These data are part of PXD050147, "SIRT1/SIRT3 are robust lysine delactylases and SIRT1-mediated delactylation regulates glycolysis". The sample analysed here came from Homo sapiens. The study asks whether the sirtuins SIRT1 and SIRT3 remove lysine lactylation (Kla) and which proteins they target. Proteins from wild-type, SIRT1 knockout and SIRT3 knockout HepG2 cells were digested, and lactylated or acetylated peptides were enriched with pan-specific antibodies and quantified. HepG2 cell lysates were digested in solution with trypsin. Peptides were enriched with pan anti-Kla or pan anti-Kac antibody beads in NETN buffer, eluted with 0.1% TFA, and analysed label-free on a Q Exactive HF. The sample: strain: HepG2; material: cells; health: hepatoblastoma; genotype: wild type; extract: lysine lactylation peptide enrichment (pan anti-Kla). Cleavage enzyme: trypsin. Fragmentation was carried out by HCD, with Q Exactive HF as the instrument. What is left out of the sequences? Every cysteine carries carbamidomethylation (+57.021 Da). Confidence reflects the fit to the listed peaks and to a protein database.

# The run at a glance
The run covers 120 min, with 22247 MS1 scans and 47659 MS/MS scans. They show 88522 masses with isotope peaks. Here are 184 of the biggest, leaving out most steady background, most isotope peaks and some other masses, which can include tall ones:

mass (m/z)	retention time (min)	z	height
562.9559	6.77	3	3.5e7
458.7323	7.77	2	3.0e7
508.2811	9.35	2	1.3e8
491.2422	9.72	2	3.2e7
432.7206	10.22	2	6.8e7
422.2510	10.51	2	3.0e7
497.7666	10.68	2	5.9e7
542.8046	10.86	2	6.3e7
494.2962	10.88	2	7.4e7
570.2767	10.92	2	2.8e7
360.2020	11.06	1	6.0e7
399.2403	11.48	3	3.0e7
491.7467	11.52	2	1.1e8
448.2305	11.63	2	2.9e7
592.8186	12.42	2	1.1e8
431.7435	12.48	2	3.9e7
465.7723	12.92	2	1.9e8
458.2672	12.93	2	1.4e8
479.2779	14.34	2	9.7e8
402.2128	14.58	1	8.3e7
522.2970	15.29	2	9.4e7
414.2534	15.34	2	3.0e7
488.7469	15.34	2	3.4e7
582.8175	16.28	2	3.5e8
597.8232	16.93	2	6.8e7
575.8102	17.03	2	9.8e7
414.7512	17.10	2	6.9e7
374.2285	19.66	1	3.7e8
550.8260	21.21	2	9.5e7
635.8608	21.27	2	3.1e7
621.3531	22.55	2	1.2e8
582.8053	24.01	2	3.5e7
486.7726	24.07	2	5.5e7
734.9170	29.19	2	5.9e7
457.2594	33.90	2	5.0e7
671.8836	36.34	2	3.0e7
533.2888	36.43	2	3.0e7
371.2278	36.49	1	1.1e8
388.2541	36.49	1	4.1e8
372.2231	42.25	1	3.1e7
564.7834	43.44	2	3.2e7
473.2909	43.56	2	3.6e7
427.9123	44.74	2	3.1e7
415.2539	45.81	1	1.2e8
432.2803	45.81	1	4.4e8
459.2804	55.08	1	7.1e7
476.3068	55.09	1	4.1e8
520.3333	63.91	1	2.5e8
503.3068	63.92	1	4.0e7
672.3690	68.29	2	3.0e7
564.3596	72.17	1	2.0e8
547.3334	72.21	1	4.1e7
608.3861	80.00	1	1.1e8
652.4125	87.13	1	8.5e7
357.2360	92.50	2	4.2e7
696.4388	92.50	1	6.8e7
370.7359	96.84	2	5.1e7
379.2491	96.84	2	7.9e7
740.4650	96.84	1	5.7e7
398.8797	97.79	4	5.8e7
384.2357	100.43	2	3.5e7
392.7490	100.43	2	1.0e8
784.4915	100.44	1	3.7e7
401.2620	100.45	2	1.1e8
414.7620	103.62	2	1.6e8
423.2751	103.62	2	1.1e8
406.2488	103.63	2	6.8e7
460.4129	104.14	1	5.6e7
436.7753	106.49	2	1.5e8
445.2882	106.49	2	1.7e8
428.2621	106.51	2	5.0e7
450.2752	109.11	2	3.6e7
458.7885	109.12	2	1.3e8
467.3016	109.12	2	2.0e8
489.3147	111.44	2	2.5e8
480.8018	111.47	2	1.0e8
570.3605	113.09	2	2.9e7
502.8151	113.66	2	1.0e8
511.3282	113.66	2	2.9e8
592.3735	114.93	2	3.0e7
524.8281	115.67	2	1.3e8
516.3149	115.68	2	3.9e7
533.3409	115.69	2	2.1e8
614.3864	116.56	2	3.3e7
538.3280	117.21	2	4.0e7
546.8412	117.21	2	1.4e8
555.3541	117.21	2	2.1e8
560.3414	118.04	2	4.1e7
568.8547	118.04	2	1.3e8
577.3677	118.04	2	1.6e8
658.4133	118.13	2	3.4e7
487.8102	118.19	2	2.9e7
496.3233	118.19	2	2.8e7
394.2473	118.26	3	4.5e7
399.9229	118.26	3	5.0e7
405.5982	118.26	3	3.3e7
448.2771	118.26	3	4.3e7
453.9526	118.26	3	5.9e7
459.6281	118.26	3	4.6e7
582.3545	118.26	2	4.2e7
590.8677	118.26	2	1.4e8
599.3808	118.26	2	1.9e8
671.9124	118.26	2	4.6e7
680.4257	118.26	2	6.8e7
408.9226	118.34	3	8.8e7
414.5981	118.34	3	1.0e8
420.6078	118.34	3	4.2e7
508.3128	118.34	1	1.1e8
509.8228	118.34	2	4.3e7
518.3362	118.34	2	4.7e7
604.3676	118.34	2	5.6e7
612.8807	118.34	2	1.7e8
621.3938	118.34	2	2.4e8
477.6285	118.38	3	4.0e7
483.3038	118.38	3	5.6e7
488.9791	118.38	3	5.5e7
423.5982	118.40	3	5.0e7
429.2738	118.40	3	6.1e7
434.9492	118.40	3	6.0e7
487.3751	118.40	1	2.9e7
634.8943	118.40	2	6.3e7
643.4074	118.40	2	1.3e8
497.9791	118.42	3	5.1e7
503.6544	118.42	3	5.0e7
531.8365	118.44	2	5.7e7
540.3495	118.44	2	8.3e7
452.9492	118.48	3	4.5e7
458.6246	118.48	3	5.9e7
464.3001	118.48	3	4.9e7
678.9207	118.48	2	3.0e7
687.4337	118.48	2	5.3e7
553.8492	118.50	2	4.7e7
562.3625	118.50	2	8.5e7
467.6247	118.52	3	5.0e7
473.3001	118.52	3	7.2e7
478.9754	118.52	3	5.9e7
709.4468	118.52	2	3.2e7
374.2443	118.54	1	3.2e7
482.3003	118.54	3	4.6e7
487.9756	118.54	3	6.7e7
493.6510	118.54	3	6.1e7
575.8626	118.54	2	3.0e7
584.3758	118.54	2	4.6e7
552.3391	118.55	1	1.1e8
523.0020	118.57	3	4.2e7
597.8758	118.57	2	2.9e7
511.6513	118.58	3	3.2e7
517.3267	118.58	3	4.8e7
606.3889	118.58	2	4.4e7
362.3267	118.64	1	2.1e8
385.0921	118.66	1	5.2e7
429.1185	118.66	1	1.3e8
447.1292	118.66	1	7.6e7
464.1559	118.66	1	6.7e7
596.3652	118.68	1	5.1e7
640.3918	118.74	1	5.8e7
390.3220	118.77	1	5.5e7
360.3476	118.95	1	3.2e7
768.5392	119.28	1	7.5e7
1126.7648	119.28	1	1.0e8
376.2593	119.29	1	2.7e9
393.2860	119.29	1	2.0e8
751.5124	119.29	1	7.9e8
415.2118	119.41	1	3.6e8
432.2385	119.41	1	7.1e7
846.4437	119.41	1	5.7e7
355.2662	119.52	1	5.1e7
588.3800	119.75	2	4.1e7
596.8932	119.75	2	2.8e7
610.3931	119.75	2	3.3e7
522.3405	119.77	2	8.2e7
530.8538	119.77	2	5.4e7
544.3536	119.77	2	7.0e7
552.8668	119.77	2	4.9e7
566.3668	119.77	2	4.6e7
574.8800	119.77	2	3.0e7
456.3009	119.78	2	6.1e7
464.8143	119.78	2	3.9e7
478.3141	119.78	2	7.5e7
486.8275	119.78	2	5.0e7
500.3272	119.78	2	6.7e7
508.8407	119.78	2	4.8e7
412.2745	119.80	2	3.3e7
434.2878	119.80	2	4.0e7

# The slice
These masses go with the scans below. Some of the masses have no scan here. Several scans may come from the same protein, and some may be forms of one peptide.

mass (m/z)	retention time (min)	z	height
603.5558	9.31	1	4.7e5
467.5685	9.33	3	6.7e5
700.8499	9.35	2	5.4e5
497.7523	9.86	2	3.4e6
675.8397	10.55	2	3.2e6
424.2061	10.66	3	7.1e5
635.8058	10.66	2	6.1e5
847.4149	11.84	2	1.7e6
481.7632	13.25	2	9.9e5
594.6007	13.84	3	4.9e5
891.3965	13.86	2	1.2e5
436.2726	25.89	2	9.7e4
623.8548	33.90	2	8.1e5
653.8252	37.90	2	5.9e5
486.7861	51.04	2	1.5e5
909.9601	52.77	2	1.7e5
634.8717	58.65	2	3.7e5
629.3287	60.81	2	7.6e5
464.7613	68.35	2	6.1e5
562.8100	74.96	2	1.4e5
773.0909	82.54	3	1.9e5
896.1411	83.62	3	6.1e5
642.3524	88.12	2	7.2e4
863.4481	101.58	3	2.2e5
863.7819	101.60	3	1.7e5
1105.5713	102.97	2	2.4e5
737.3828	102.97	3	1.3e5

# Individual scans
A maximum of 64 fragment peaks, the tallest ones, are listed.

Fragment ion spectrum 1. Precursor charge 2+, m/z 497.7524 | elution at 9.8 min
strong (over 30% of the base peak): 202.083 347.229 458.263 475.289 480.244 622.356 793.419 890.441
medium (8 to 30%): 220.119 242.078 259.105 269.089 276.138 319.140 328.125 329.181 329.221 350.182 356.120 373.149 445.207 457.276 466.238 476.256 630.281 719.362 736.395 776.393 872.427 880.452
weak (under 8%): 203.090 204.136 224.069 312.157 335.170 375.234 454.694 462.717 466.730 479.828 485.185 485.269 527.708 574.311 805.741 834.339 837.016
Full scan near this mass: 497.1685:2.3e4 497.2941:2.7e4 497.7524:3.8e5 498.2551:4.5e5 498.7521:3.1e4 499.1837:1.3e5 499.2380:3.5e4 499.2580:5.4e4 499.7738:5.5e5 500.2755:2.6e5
Peak assignments: 347.229 y2 | 475.289 y3 | 622.356 y4 | 736.395 y5 | 793.419 y6 | 880.452 y7 | 202.083 b2 | 259.105 b3 | 373.149 b4 | 329.221 y2-H2O | 457.276 y3-H2O | 458.263 y3-NH3 | 776.393 y6-NH3 | 242.078 b3-NH3 | 356.120 b4-NH3 | 319.140 GNF internal | 329.181 QK(lac) internal
Shortlist: {"NSGNFQK(lac)K": "moderate, 65%", "NSGNFQKK(lac)": "very low, 20%"}
The doubt is over which residue is modified.
From: ATP-dependent DNA helicase Q1 (RECQL, P46063)

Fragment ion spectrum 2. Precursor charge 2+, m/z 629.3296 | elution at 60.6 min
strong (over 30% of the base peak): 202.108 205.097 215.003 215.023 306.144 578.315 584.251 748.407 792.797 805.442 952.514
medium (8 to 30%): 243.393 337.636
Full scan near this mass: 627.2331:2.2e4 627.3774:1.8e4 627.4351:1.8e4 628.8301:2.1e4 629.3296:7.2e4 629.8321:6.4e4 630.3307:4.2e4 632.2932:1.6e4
Peak assignments: 578.315 y5 | 805.442 y8 | 952.514 y9 | 205.097 b2 | 306.144 b3
Shortlist: {"FGTFGGLGSK(lac)SK": "very low, 35%"}
From: Neuroblast differentiation-associated protein AHNAK (AHNAK, Q09666), if the peptide is right

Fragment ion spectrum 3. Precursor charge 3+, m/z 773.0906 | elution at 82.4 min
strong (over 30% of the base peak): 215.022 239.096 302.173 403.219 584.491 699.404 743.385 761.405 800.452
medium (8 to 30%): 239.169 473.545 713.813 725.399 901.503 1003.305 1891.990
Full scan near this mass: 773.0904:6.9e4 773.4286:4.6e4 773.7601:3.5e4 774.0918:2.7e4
Peak assignments: 699.404 y7 | 800.452 y8 | 901.503 y9 | 302.173 b2 | 403.219 b3 | 761.405 b7
Shortlist: {"TK(lac)TSSLAPVVGTTTTTPSPSAIK": "low, 40%"}
From: Proline-rich protein PRCC (PRCC, Q92733), if the peptide is right

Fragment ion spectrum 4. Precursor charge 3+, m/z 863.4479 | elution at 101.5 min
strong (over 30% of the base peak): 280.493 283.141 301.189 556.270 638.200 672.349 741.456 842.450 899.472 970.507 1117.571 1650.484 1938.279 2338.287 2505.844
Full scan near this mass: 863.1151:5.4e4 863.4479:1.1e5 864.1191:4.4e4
Peak assignments: 301.189 y3 | 672.349 y6 | 842.450 y8 | 899.472 y9 | 970.507 y10 | 1117.571 y11 | 283.141 b3 | 556.270 b6
Shortlist: {"GPQVSSALNLDTSK(lac)FAGGLHFSGPK picked at isotope +1": "low, 40%"}
From: Neuroblast differentiation-associated protein AHNAK (AHNAK, Q09666), if the peptide is right

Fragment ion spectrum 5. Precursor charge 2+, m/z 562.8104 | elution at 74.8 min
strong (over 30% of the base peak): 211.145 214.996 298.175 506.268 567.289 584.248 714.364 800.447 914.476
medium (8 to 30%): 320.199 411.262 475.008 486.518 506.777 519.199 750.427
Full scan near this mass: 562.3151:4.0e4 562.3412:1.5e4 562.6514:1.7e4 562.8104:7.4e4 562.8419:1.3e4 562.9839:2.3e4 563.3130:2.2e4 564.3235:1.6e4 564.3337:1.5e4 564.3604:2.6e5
Peak assignments: 567.289 y5 | 714.364 y6 | 914.476 y7 | 506.268 y8^2 | 211.145 b2 | 411.262 b3 | 298.175 PK(lac) internal
Shortlist: {"IPK(lac)FTFSGR": "high, 90%"}
From: Neuroblast differentiation-associated protein AHNAK (AHNAK, Q09666)

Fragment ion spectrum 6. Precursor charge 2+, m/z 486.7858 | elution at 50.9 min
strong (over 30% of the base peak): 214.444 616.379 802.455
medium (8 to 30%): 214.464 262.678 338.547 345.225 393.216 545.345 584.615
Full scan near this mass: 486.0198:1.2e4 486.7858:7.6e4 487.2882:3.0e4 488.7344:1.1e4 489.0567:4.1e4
Peak assignments: 345.225 y3 | 545.345 y4 | 616.379 y5 | 802.455 y6 | 393.216 y6-NH3^2
Shortlist: {"AVWAK(lac)GIR": "moderate, 75%"}
From: Large ribosomal subunit protein eL31 (RPL31, P62899), if the peptide is right

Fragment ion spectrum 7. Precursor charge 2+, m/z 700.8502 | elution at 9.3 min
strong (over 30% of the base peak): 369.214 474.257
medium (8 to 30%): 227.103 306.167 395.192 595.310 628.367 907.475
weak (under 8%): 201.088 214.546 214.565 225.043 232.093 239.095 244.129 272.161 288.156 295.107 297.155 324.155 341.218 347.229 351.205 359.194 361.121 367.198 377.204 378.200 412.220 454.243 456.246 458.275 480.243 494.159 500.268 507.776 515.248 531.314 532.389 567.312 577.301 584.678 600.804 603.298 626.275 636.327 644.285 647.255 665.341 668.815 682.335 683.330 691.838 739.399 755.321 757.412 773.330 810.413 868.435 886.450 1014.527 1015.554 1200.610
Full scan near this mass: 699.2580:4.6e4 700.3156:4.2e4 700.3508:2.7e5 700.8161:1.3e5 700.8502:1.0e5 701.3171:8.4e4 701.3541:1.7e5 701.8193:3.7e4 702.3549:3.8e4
Peak assignments: 347.229 y2 | 531.314 y4 | 628.367 y5 | 757.412 y6 | 886.450 y7 | 507.776 y8^2 | 1200.610 y10 | 600.804 y10^2 | 636.327 y11^2 | 201.088 b2 | 515.248 b5 | 644.285 b6 | 773.330 b7 | 739.399 y6-H2O | 868.435 y7-H2O | 626.275 b6-H2O | 755.321 b7-H2O | 244.129 a3 | 691.838 parent-H2O^2
Shortlist: {"EAADKEEPPSK(lac)K": "high, 85%", "EAADKEEPPSKK(lac)": "very low, 5%"}
The doubt is over which residue is modified.
From: Cleavage and polyadenylation specificity factor subunit 1 (CPSF1, Q10570)

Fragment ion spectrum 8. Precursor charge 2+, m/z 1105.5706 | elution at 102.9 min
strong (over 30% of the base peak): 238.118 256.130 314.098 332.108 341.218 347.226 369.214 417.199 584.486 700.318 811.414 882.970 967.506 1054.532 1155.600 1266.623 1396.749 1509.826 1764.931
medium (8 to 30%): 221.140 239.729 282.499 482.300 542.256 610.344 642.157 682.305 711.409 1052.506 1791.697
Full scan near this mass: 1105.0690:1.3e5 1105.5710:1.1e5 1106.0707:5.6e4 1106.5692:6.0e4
Peak assignments: 347.226 y2 | 811.414 y6 | 967.506 y8 | 1396.749 y12 | 1509.826 y13 | 1764.931 y16 | 882.970 y16^2 | 332.108 b3 | 542.256 b5 | 700.318 b7 | 1054.532 b10 | 1155.600 b11 | 1266.623 y11-NH3 | 314.098 b3-H2O | 682.305 b7-H2O | 238.118 PSA-H2O internal | 256.130 PSA internal | 369.214 LPSA internal
Shortlist: {"ESDLPSAILQTSGVSEFTK(lac)K picked at isotope +1": "low, 60%", "ESDLPSAILQTSGVSEFTKK(lac) picked at isotope +1": "very low, 10%"}
The doubt is over which residue is modified.
From: Cell division cycle 5-like protein (CDC5L, Q99459), if the peptide is right

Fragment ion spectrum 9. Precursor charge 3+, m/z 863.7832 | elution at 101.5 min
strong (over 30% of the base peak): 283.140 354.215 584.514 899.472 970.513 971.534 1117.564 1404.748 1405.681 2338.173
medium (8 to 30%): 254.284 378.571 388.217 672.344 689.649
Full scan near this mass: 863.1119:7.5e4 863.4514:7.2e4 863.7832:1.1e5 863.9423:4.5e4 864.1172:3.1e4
Peak assignments: 388.217 y4 | 672.344 y6 | 899.472 y9 | 970.513 y10 | 1117.564 y11 | 1404.748 y13 | 283.140 b3
Shortlist: {"GPQVSSALNLDTSK(lac)FAGGLHFSGPK picked at isotope +2": "low, 40%"}
From: Neuroblast differentiation-associated protein AHNAK (AHNAK, Q09666), if the peptide is right

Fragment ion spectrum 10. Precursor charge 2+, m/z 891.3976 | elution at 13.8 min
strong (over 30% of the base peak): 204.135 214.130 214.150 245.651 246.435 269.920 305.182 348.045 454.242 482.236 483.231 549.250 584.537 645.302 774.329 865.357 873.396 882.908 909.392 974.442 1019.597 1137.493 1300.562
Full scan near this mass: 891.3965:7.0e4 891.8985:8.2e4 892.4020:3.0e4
Peak assignments: 204.135 y2 | 305.182 y3 | 549.250 y5 | 909.392 y9 | 1137.493 y11 | 1300.562 y12 | 482.236 b4 | 645.302 b5 | 774.329 b6 | 873.396 b7 | 974.442 b8 | 454.242 a4
Shortlist: {"SK(lac)GHYEVTGSDDETGK": "high, 85%"}
From: Neuroblast differentiation-associated protein AHNAK (AHNAK, Q09666)

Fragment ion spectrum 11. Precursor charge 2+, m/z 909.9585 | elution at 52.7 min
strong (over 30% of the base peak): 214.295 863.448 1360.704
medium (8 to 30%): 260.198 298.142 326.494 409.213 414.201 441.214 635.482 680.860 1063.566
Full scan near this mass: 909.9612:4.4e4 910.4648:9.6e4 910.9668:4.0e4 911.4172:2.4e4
Peak assignments: 260.198 y2 | 863.448 y8 | 1063.566 y10 | 1360.704 y13 | 680.860 y13^2 | 441.214 b6-H2O | 298.142 PEA internal
Shortlist: {"GGVTGSPEASISGSK(lac)GDLK": "very low, 35%"}
From: Neuroblast differentiation-associated protein AHNAK (AHNAK, Q09666), if the peptide is right

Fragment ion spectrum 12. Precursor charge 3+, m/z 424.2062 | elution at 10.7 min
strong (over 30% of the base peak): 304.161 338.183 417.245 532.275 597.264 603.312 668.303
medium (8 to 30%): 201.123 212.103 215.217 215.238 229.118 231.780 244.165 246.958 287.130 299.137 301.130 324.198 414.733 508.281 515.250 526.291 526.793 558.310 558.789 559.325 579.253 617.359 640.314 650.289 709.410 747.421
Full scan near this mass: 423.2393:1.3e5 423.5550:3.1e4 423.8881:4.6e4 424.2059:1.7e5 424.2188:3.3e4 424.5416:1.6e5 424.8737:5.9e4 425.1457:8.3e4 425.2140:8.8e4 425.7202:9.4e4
Peak assignments: 304.161 y2 | 417.245 y3 | 532.275 y4 | 603.312 y5 | 338.183 b2 | 597.264 b5 | 299.137 b5^2 | 668.303 b6 | 515.250 y4-NH3 | 579.253 b5-H2O | 650.289 b6-H2O | 201.123 DL-CO internal | 229.118 DL internal
Shortlist: {"K(lac)HDSGAADLER": "high, 90%"}
From: Huntingtin-interacting protein K (HYPK, Q9NX55)

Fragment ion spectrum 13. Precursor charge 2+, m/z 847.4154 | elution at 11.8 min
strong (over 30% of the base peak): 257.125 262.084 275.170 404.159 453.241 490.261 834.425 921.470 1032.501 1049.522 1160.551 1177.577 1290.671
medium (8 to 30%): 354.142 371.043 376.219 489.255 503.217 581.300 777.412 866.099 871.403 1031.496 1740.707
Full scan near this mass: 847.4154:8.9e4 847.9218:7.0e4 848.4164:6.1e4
Peak assignments: 275.170 y3 | 376.219 y4 | 490.261 y5 | 777.412 y7 | 834.425 y8 | 921.470 y9 | 1049.522 y10 | 1177.577 y11 | 1290.671 y12 | 257.125 b3 | 404.159 b4 | 1031.496 y10-H2O | 1032.501 y10-NH3 | 1160.551 y11-NH3 | 581.300 b6-CH4SO | 262.084 NM(ox) internal
Shortlist: {"AANM(ox)LQQSGSK(lac)NTGAK": "high, 90%"}
From: ATP-dependent DNA helicase Q1 (RECQL, P46063)

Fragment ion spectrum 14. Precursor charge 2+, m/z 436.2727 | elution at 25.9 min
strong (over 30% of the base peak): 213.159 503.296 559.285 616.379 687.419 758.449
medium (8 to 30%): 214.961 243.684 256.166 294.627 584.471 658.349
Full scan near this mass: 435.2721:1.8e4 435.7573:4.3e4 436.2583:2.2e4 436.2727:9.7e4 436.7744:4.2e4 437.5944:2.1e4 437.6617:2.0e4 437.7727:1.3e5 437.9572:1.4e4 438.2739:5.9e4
Peak assignments: 503.296 y3 | 616.379 y4 | 687.419 y5 | 758.449 y6 | 256.166 b3
Shortlist: {"LAALQK(lac)R": "high, 90%"}
From: Cell division cycle 5-like protein (CDC5L, Q99459)

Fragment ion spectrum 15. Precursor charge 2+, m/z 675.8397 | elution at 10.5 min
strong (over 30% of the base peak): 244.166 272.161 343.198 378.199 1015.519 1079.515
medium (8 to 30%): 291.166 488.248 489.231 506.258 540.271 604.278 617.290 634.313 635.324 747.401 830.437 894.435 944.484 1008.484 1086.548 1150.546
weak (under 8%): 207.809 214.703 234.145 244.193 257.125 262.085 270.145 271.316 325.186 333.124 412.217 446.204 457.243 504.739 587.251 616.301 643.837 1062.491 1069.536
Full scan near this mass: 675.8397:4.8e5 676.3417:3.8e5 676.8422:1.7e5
Peak assignments: 234.145 y2 | 291.166 y3 | 378.199 y4 | 506.258 y5 | 634.313 y6 | 747.401 y7 | 894.435 y8 | 1008.484 y9 | 504.739 y9^2 | 1079.515 y10 | 1150.546 y11 | 272.161 b2 | 343.198 b3 | 457.243 b4 | 604.278 b5 | 488.248 y5-H2O | 489.231 y5-NH3 | 616.301 y6-H2O | 617.290 y6-NH3 | 830.437 y8-CH4SO | 944.484 y9-CH4SO | 1015.519 y10-CH4SO | 1062.491 y10-NH3 | 1086.548 y11-CH4SO | 325.186 b3-H2O | 587.251 b5-NH3 | 244.166 a2 | 643.837 parent-CH4SO^2 | 257.125 QQ internal | 262.085 NM(ox) internal | 333.124 ANM(ox) internal | 446.204 ANM(ox)L internal
Shortlist: {"K(lac)AANM(ox)LQQSGSK": "high, 90%"}
From: ATP-dependent DNA helicase Q1 (RECQL, P46063)

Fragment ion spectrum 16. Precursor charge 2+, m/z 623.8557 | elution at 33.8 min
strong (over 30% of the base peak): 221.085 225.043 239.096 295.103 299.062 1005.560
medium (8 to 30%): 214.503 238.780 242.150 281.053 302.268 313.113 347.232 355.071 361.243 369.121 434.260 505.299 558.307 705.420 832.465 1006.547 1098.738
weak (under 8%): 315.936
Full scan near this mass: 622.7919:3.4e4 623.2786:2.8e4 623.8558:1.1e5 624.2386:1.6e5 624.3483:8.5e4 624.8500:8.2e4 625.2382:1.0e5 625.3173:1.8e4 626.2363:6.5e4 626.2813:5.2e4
Peak assignments: 347.232 y2 | 434.260 y3 | 505.299 y4 | 705.420 y6 | 1005.560 y10 | 242.150 b2 | 558.307 y11-H2O^2
Shortlist: {"LQGSGVSLASK(lac)K": "low, 40%"}
From: Neuroblast differentiation-associated protein AHNAK (AHNAK, Q09666), if the peptide is right

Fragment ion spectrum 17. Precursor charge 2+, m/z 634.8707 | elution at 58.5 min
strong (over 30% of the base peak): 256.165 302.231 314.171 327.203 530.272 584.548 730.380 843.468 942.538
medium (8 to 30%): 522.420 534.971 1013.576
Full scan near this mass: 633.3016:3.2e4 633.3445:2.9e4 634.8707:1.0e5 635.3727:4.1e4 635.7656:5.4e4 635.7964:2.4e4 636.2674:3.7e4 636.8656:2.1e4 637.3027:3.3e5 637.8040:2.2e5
Peak assignments: 530.272 y5 | 730.380 y6 | 843.468 y7 | 942.538 y8 | 1013.576 y9 | 256.165 b3 | 327.203 b4
Shortlist: {"AALAVLK(lac)SGNPR": "low, 40%"}
From: Cyclin-A2 (CCNA2, P20248), if the peptide is right

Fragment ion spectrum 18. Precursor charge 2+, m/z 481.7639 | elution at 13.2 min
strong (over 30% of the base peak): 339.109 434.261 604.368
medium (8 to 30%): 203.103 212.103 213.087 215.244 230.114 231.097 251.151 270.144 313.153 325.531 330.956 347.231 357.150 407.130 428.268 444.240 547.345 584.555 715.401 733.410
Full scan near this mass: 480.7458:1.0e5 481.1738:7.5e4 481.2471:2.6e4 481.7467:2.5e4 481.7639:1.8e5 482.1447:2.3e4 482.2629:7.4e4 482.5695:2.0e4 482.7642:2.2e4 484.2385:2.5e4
Peak assignments: 347.231 y2 | 434.261 y3 | 547.345 y4 | 604.368 y5 | 733.410 y6 | 230.114 b3 | 715.401 y6-H2O | 212.103 b3-H2O | 203.103 TE-CO internal | 213.087 TE-H2O internal | 231.097 TE internal
Shortlist: {"GATEGLSK(lac)K": "moderate, 75%", "GATEGLSKK(lac)": "very low, 15%"}
The doubt is over which residue is modified.
From: Cleavage and polyadenylation specificity factor subunit 1 (CPSF1, Q10570)

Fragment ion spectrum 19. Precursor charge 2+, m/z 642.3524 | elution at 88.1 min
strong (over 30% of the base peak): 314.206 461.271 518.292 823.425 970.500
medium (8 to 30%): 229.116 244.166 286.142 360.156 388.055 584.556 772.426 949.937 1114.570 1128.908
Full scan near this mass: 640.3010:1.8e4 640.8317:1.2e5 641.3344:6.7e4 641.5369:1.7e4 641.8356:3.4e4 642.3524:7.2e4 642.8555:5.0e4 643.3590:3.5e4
Peak assignments: 314.206 b2 | 461.271 b3 | 518.292 b4 | 823.425 b7
Shortlist: {"LK(lac)FGTFGGLGSK": "low, 40%"}
From: Neuroblast differentiation-associated protein AHNAK (AHNAK, Q09666), if the peptide is right

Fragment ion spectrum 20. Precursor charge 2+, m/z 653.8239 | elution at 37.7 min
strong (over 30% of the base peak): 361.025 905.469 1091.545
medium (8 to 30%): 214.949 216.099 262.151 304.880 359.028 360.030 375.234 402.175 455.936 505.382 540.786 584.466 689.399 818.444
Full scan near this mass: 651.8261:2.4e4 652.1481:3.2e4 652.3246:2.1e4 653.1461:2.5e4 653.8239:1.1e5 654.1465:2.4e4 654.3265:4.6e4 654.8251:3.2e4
Peak assignments: 262.151 y2 | 375.234 y3 | 689.399 y5 | 818.444 y6 | 905.469 y7 | 1091.545 y8 | 216.099 b2 | 402.175 b3
Shortlist: {"NTWSENK(lac)LSR": "high, 90%"}
From: Proline-rich protein PRCC (PRCC, Q92733)

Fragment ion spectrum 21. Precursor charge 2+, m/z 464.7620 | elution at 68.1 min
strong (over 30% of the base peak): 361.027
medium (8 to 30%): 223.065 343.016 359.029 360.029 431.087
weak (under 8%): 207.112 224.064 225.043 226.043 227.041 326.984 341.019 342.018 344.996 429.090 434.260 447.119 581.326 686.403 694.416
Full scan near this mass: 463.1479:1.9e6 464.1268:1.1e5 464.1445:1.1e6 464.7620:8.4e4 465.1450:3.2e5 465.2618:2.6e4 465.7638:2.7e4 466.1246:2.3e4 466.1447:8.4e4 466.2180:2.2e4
Peak assignments: 434.260 y3 | 581.326 y4 | 694.416 y5 | 207.112 a2
Shortlist: {"FSLFK(lac)SK": "very low, 25%", "FSLFKSK(lac)": "very low, 15%"}
The doubt is over which residue is modified.
From: Neuroblast differentiation-associated protein AHNAK (AHNAK, Q09666), if the peptide is right

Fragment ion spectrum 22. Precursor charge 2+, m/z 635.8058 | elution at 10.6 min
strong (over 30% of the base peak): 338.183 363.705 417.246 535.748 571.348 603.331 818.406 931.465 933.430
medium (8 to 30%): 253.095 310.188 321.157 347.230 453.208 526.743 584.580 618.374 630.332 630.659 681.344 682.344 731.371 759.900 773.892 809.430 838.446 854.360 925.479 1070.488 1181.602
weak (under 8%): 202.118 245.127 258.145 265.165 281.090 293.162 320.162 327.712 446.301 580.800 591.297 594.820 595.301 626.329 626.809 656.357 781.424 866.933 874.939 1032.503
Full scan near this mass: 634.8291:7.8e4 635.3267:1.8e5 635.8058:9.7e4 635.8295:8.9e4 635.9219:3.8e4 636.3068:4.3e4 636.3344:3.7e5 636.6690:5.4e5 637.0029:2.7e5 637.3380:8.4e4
Peak assignments: 417.246 y3 | 731.371 y7 | 818.406 y8 | 933.430 y9 | 1070.488 y10 | 535.748 y10^2 | 338.183 b2 | 453.208 b3 | 854.360 b8 | 526.743 y10-H2O^2 | 321.157 b2-NH3 | 310.188 a2 | 253.095 HD internal
Shortlist: {"K(lac)HDSGAADLER": "moderate, 75%"}
From: Huntingtin-interacting protein K (HYPK, Q9NX55), if the peptide is right

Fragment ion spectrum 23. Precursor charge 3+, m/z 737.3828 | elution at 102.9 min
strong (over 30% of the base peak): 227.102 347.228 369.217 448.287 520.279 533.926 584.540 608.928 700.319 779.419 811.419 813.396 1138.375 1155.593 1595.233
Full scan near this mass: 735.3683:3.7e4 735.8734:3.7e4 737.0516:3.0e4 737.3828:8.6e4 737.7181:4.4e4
Peak assignments: 347.228 y2 | 811.419 y6 | 700.319 b7 | 813.396 b8 | 1155.593 b11
Shortlist: {"ESDLPSAILQTSGVSEFTK(lac)K picked at isotope +1": "very low, 35%"}
From: Cell division cycle 5-like protein (CDC5L, Q99459), if the peptide is right

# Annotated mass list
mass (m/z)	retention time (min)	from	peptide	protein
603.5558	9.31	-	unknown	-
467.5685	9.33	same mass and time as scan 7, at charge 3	EAADKEEPPSK(lac)K (site uncertain)	CPSF1
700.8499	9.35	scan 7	EAADKEEPPSK(lac)K (site uncertain)	CPSF1
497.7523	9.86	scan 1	NSGNFQK(lac)K (site uncertain)	RECQL
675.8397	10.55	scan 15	K(lac)AANM(ox)LQQSGSK	RECQL
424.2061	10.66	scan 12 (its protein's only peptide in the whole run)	K(lac)HDSGAADLER	HYPK (rests on one peptide)
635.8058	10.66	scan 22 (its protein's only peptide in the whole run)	K(lac)HDSGAADLER (uncertain)	HYPK, if the peptide is right (rests on one peptide)
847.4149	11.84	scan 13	AANM(ox)LQQSGSK(lac)NTGAK	RECQL
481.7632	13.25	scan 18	GATEGLSK(lac)K (site uncertain)	CPSF1
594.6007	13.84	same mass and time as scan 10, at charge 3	SK(lac)GHYEVTGSDDETGK	AHNAK
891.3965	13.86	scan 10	SK(lac)GHYEVTGSDDETGK	AHNAK
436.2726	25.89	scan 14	LAALQK(lac)R	CDC5L
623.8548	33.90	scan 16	LQGSGVSLASK(lac)K (only a guess)	AHNAK, if the peptide is right
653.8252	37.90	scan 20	NTWSENK(lac)LSR	PRCC
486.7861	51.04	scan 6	AVWAK(lac)GIR (uncertain)	RPL31, if the peptide is right
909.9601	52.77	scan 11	GGVTGSPEASISGSK(lac)GDLK (only a guess)	AHNAK, if the peptide is right
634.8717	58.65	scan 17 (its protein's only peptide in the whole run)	AALAVLK(lac)SGNPR (only a guess)	CCNA2, if the peptide is right (rests on one peptide)
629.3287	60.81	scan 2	FGTFGGLGSK(lac)SK (only a guess)	AHNAK, if the peptide is right
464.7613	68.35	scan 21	FSLFK(lac)SK (only a guess)	AHNAK, if the peptide is right
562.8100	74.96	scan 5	IPK(lac)FTFSGR	AHNAK
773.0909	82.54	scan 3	TK(lac)TSSLAPVVGTTTTTPSPSAIK (only a guess)	PRCC, if the peptide is right
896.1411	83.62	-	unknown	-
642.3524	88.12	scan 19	LK(lac)FGTFGGLGSK (only a guess)	AHNAK, if the peptide is right
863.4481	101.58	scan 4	GPQVSSALNLDTSK(lac)FAGGLHFSGPK picked at isotope +1 (only a guess)	AHNAK, if the peptide is right
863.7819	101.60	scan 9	GPQVSSALNLDTSK(lac)FAGGLHFSGPK picked at isotope +2 (only a guess)	AHNAK, if the peptide is right
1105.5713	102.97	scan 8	ESDLPSAILQTSGVSEFTK(lac)K picked at isotope +1 (uncertain)	CDC5L, if the peptide is right
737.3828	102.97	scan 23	ESDLPSAILQTSGVSEFTK(lac)K picked at isotope +1 (only a guess)	CDC5L, if the peptide is right

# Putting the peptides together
- Scans 1, 13 and 15: 3 peptides of ATP-dependent DNA helicase Q1 (RECQL, P46063). These scans cover residues 619-642 of its 649 residues.
- Scans 5 and 10: 2 peptides of Neuroblast differentiation-associated protein AHNAK (AHNAK, Q09666). These scans cover residues 5663-5671 and 5832-5847 of its 5890 residues. Scans 2, 4, 9, 11, 16, 19 and 21 may belong here too.
- Scans 7 and 18: 2 peptides of Cleavage and polyadenylation specificity factor subunit 1 (CPSF1, Q10570). These scans cover residues 410-421 and 1318-1326 of its 1443 residues.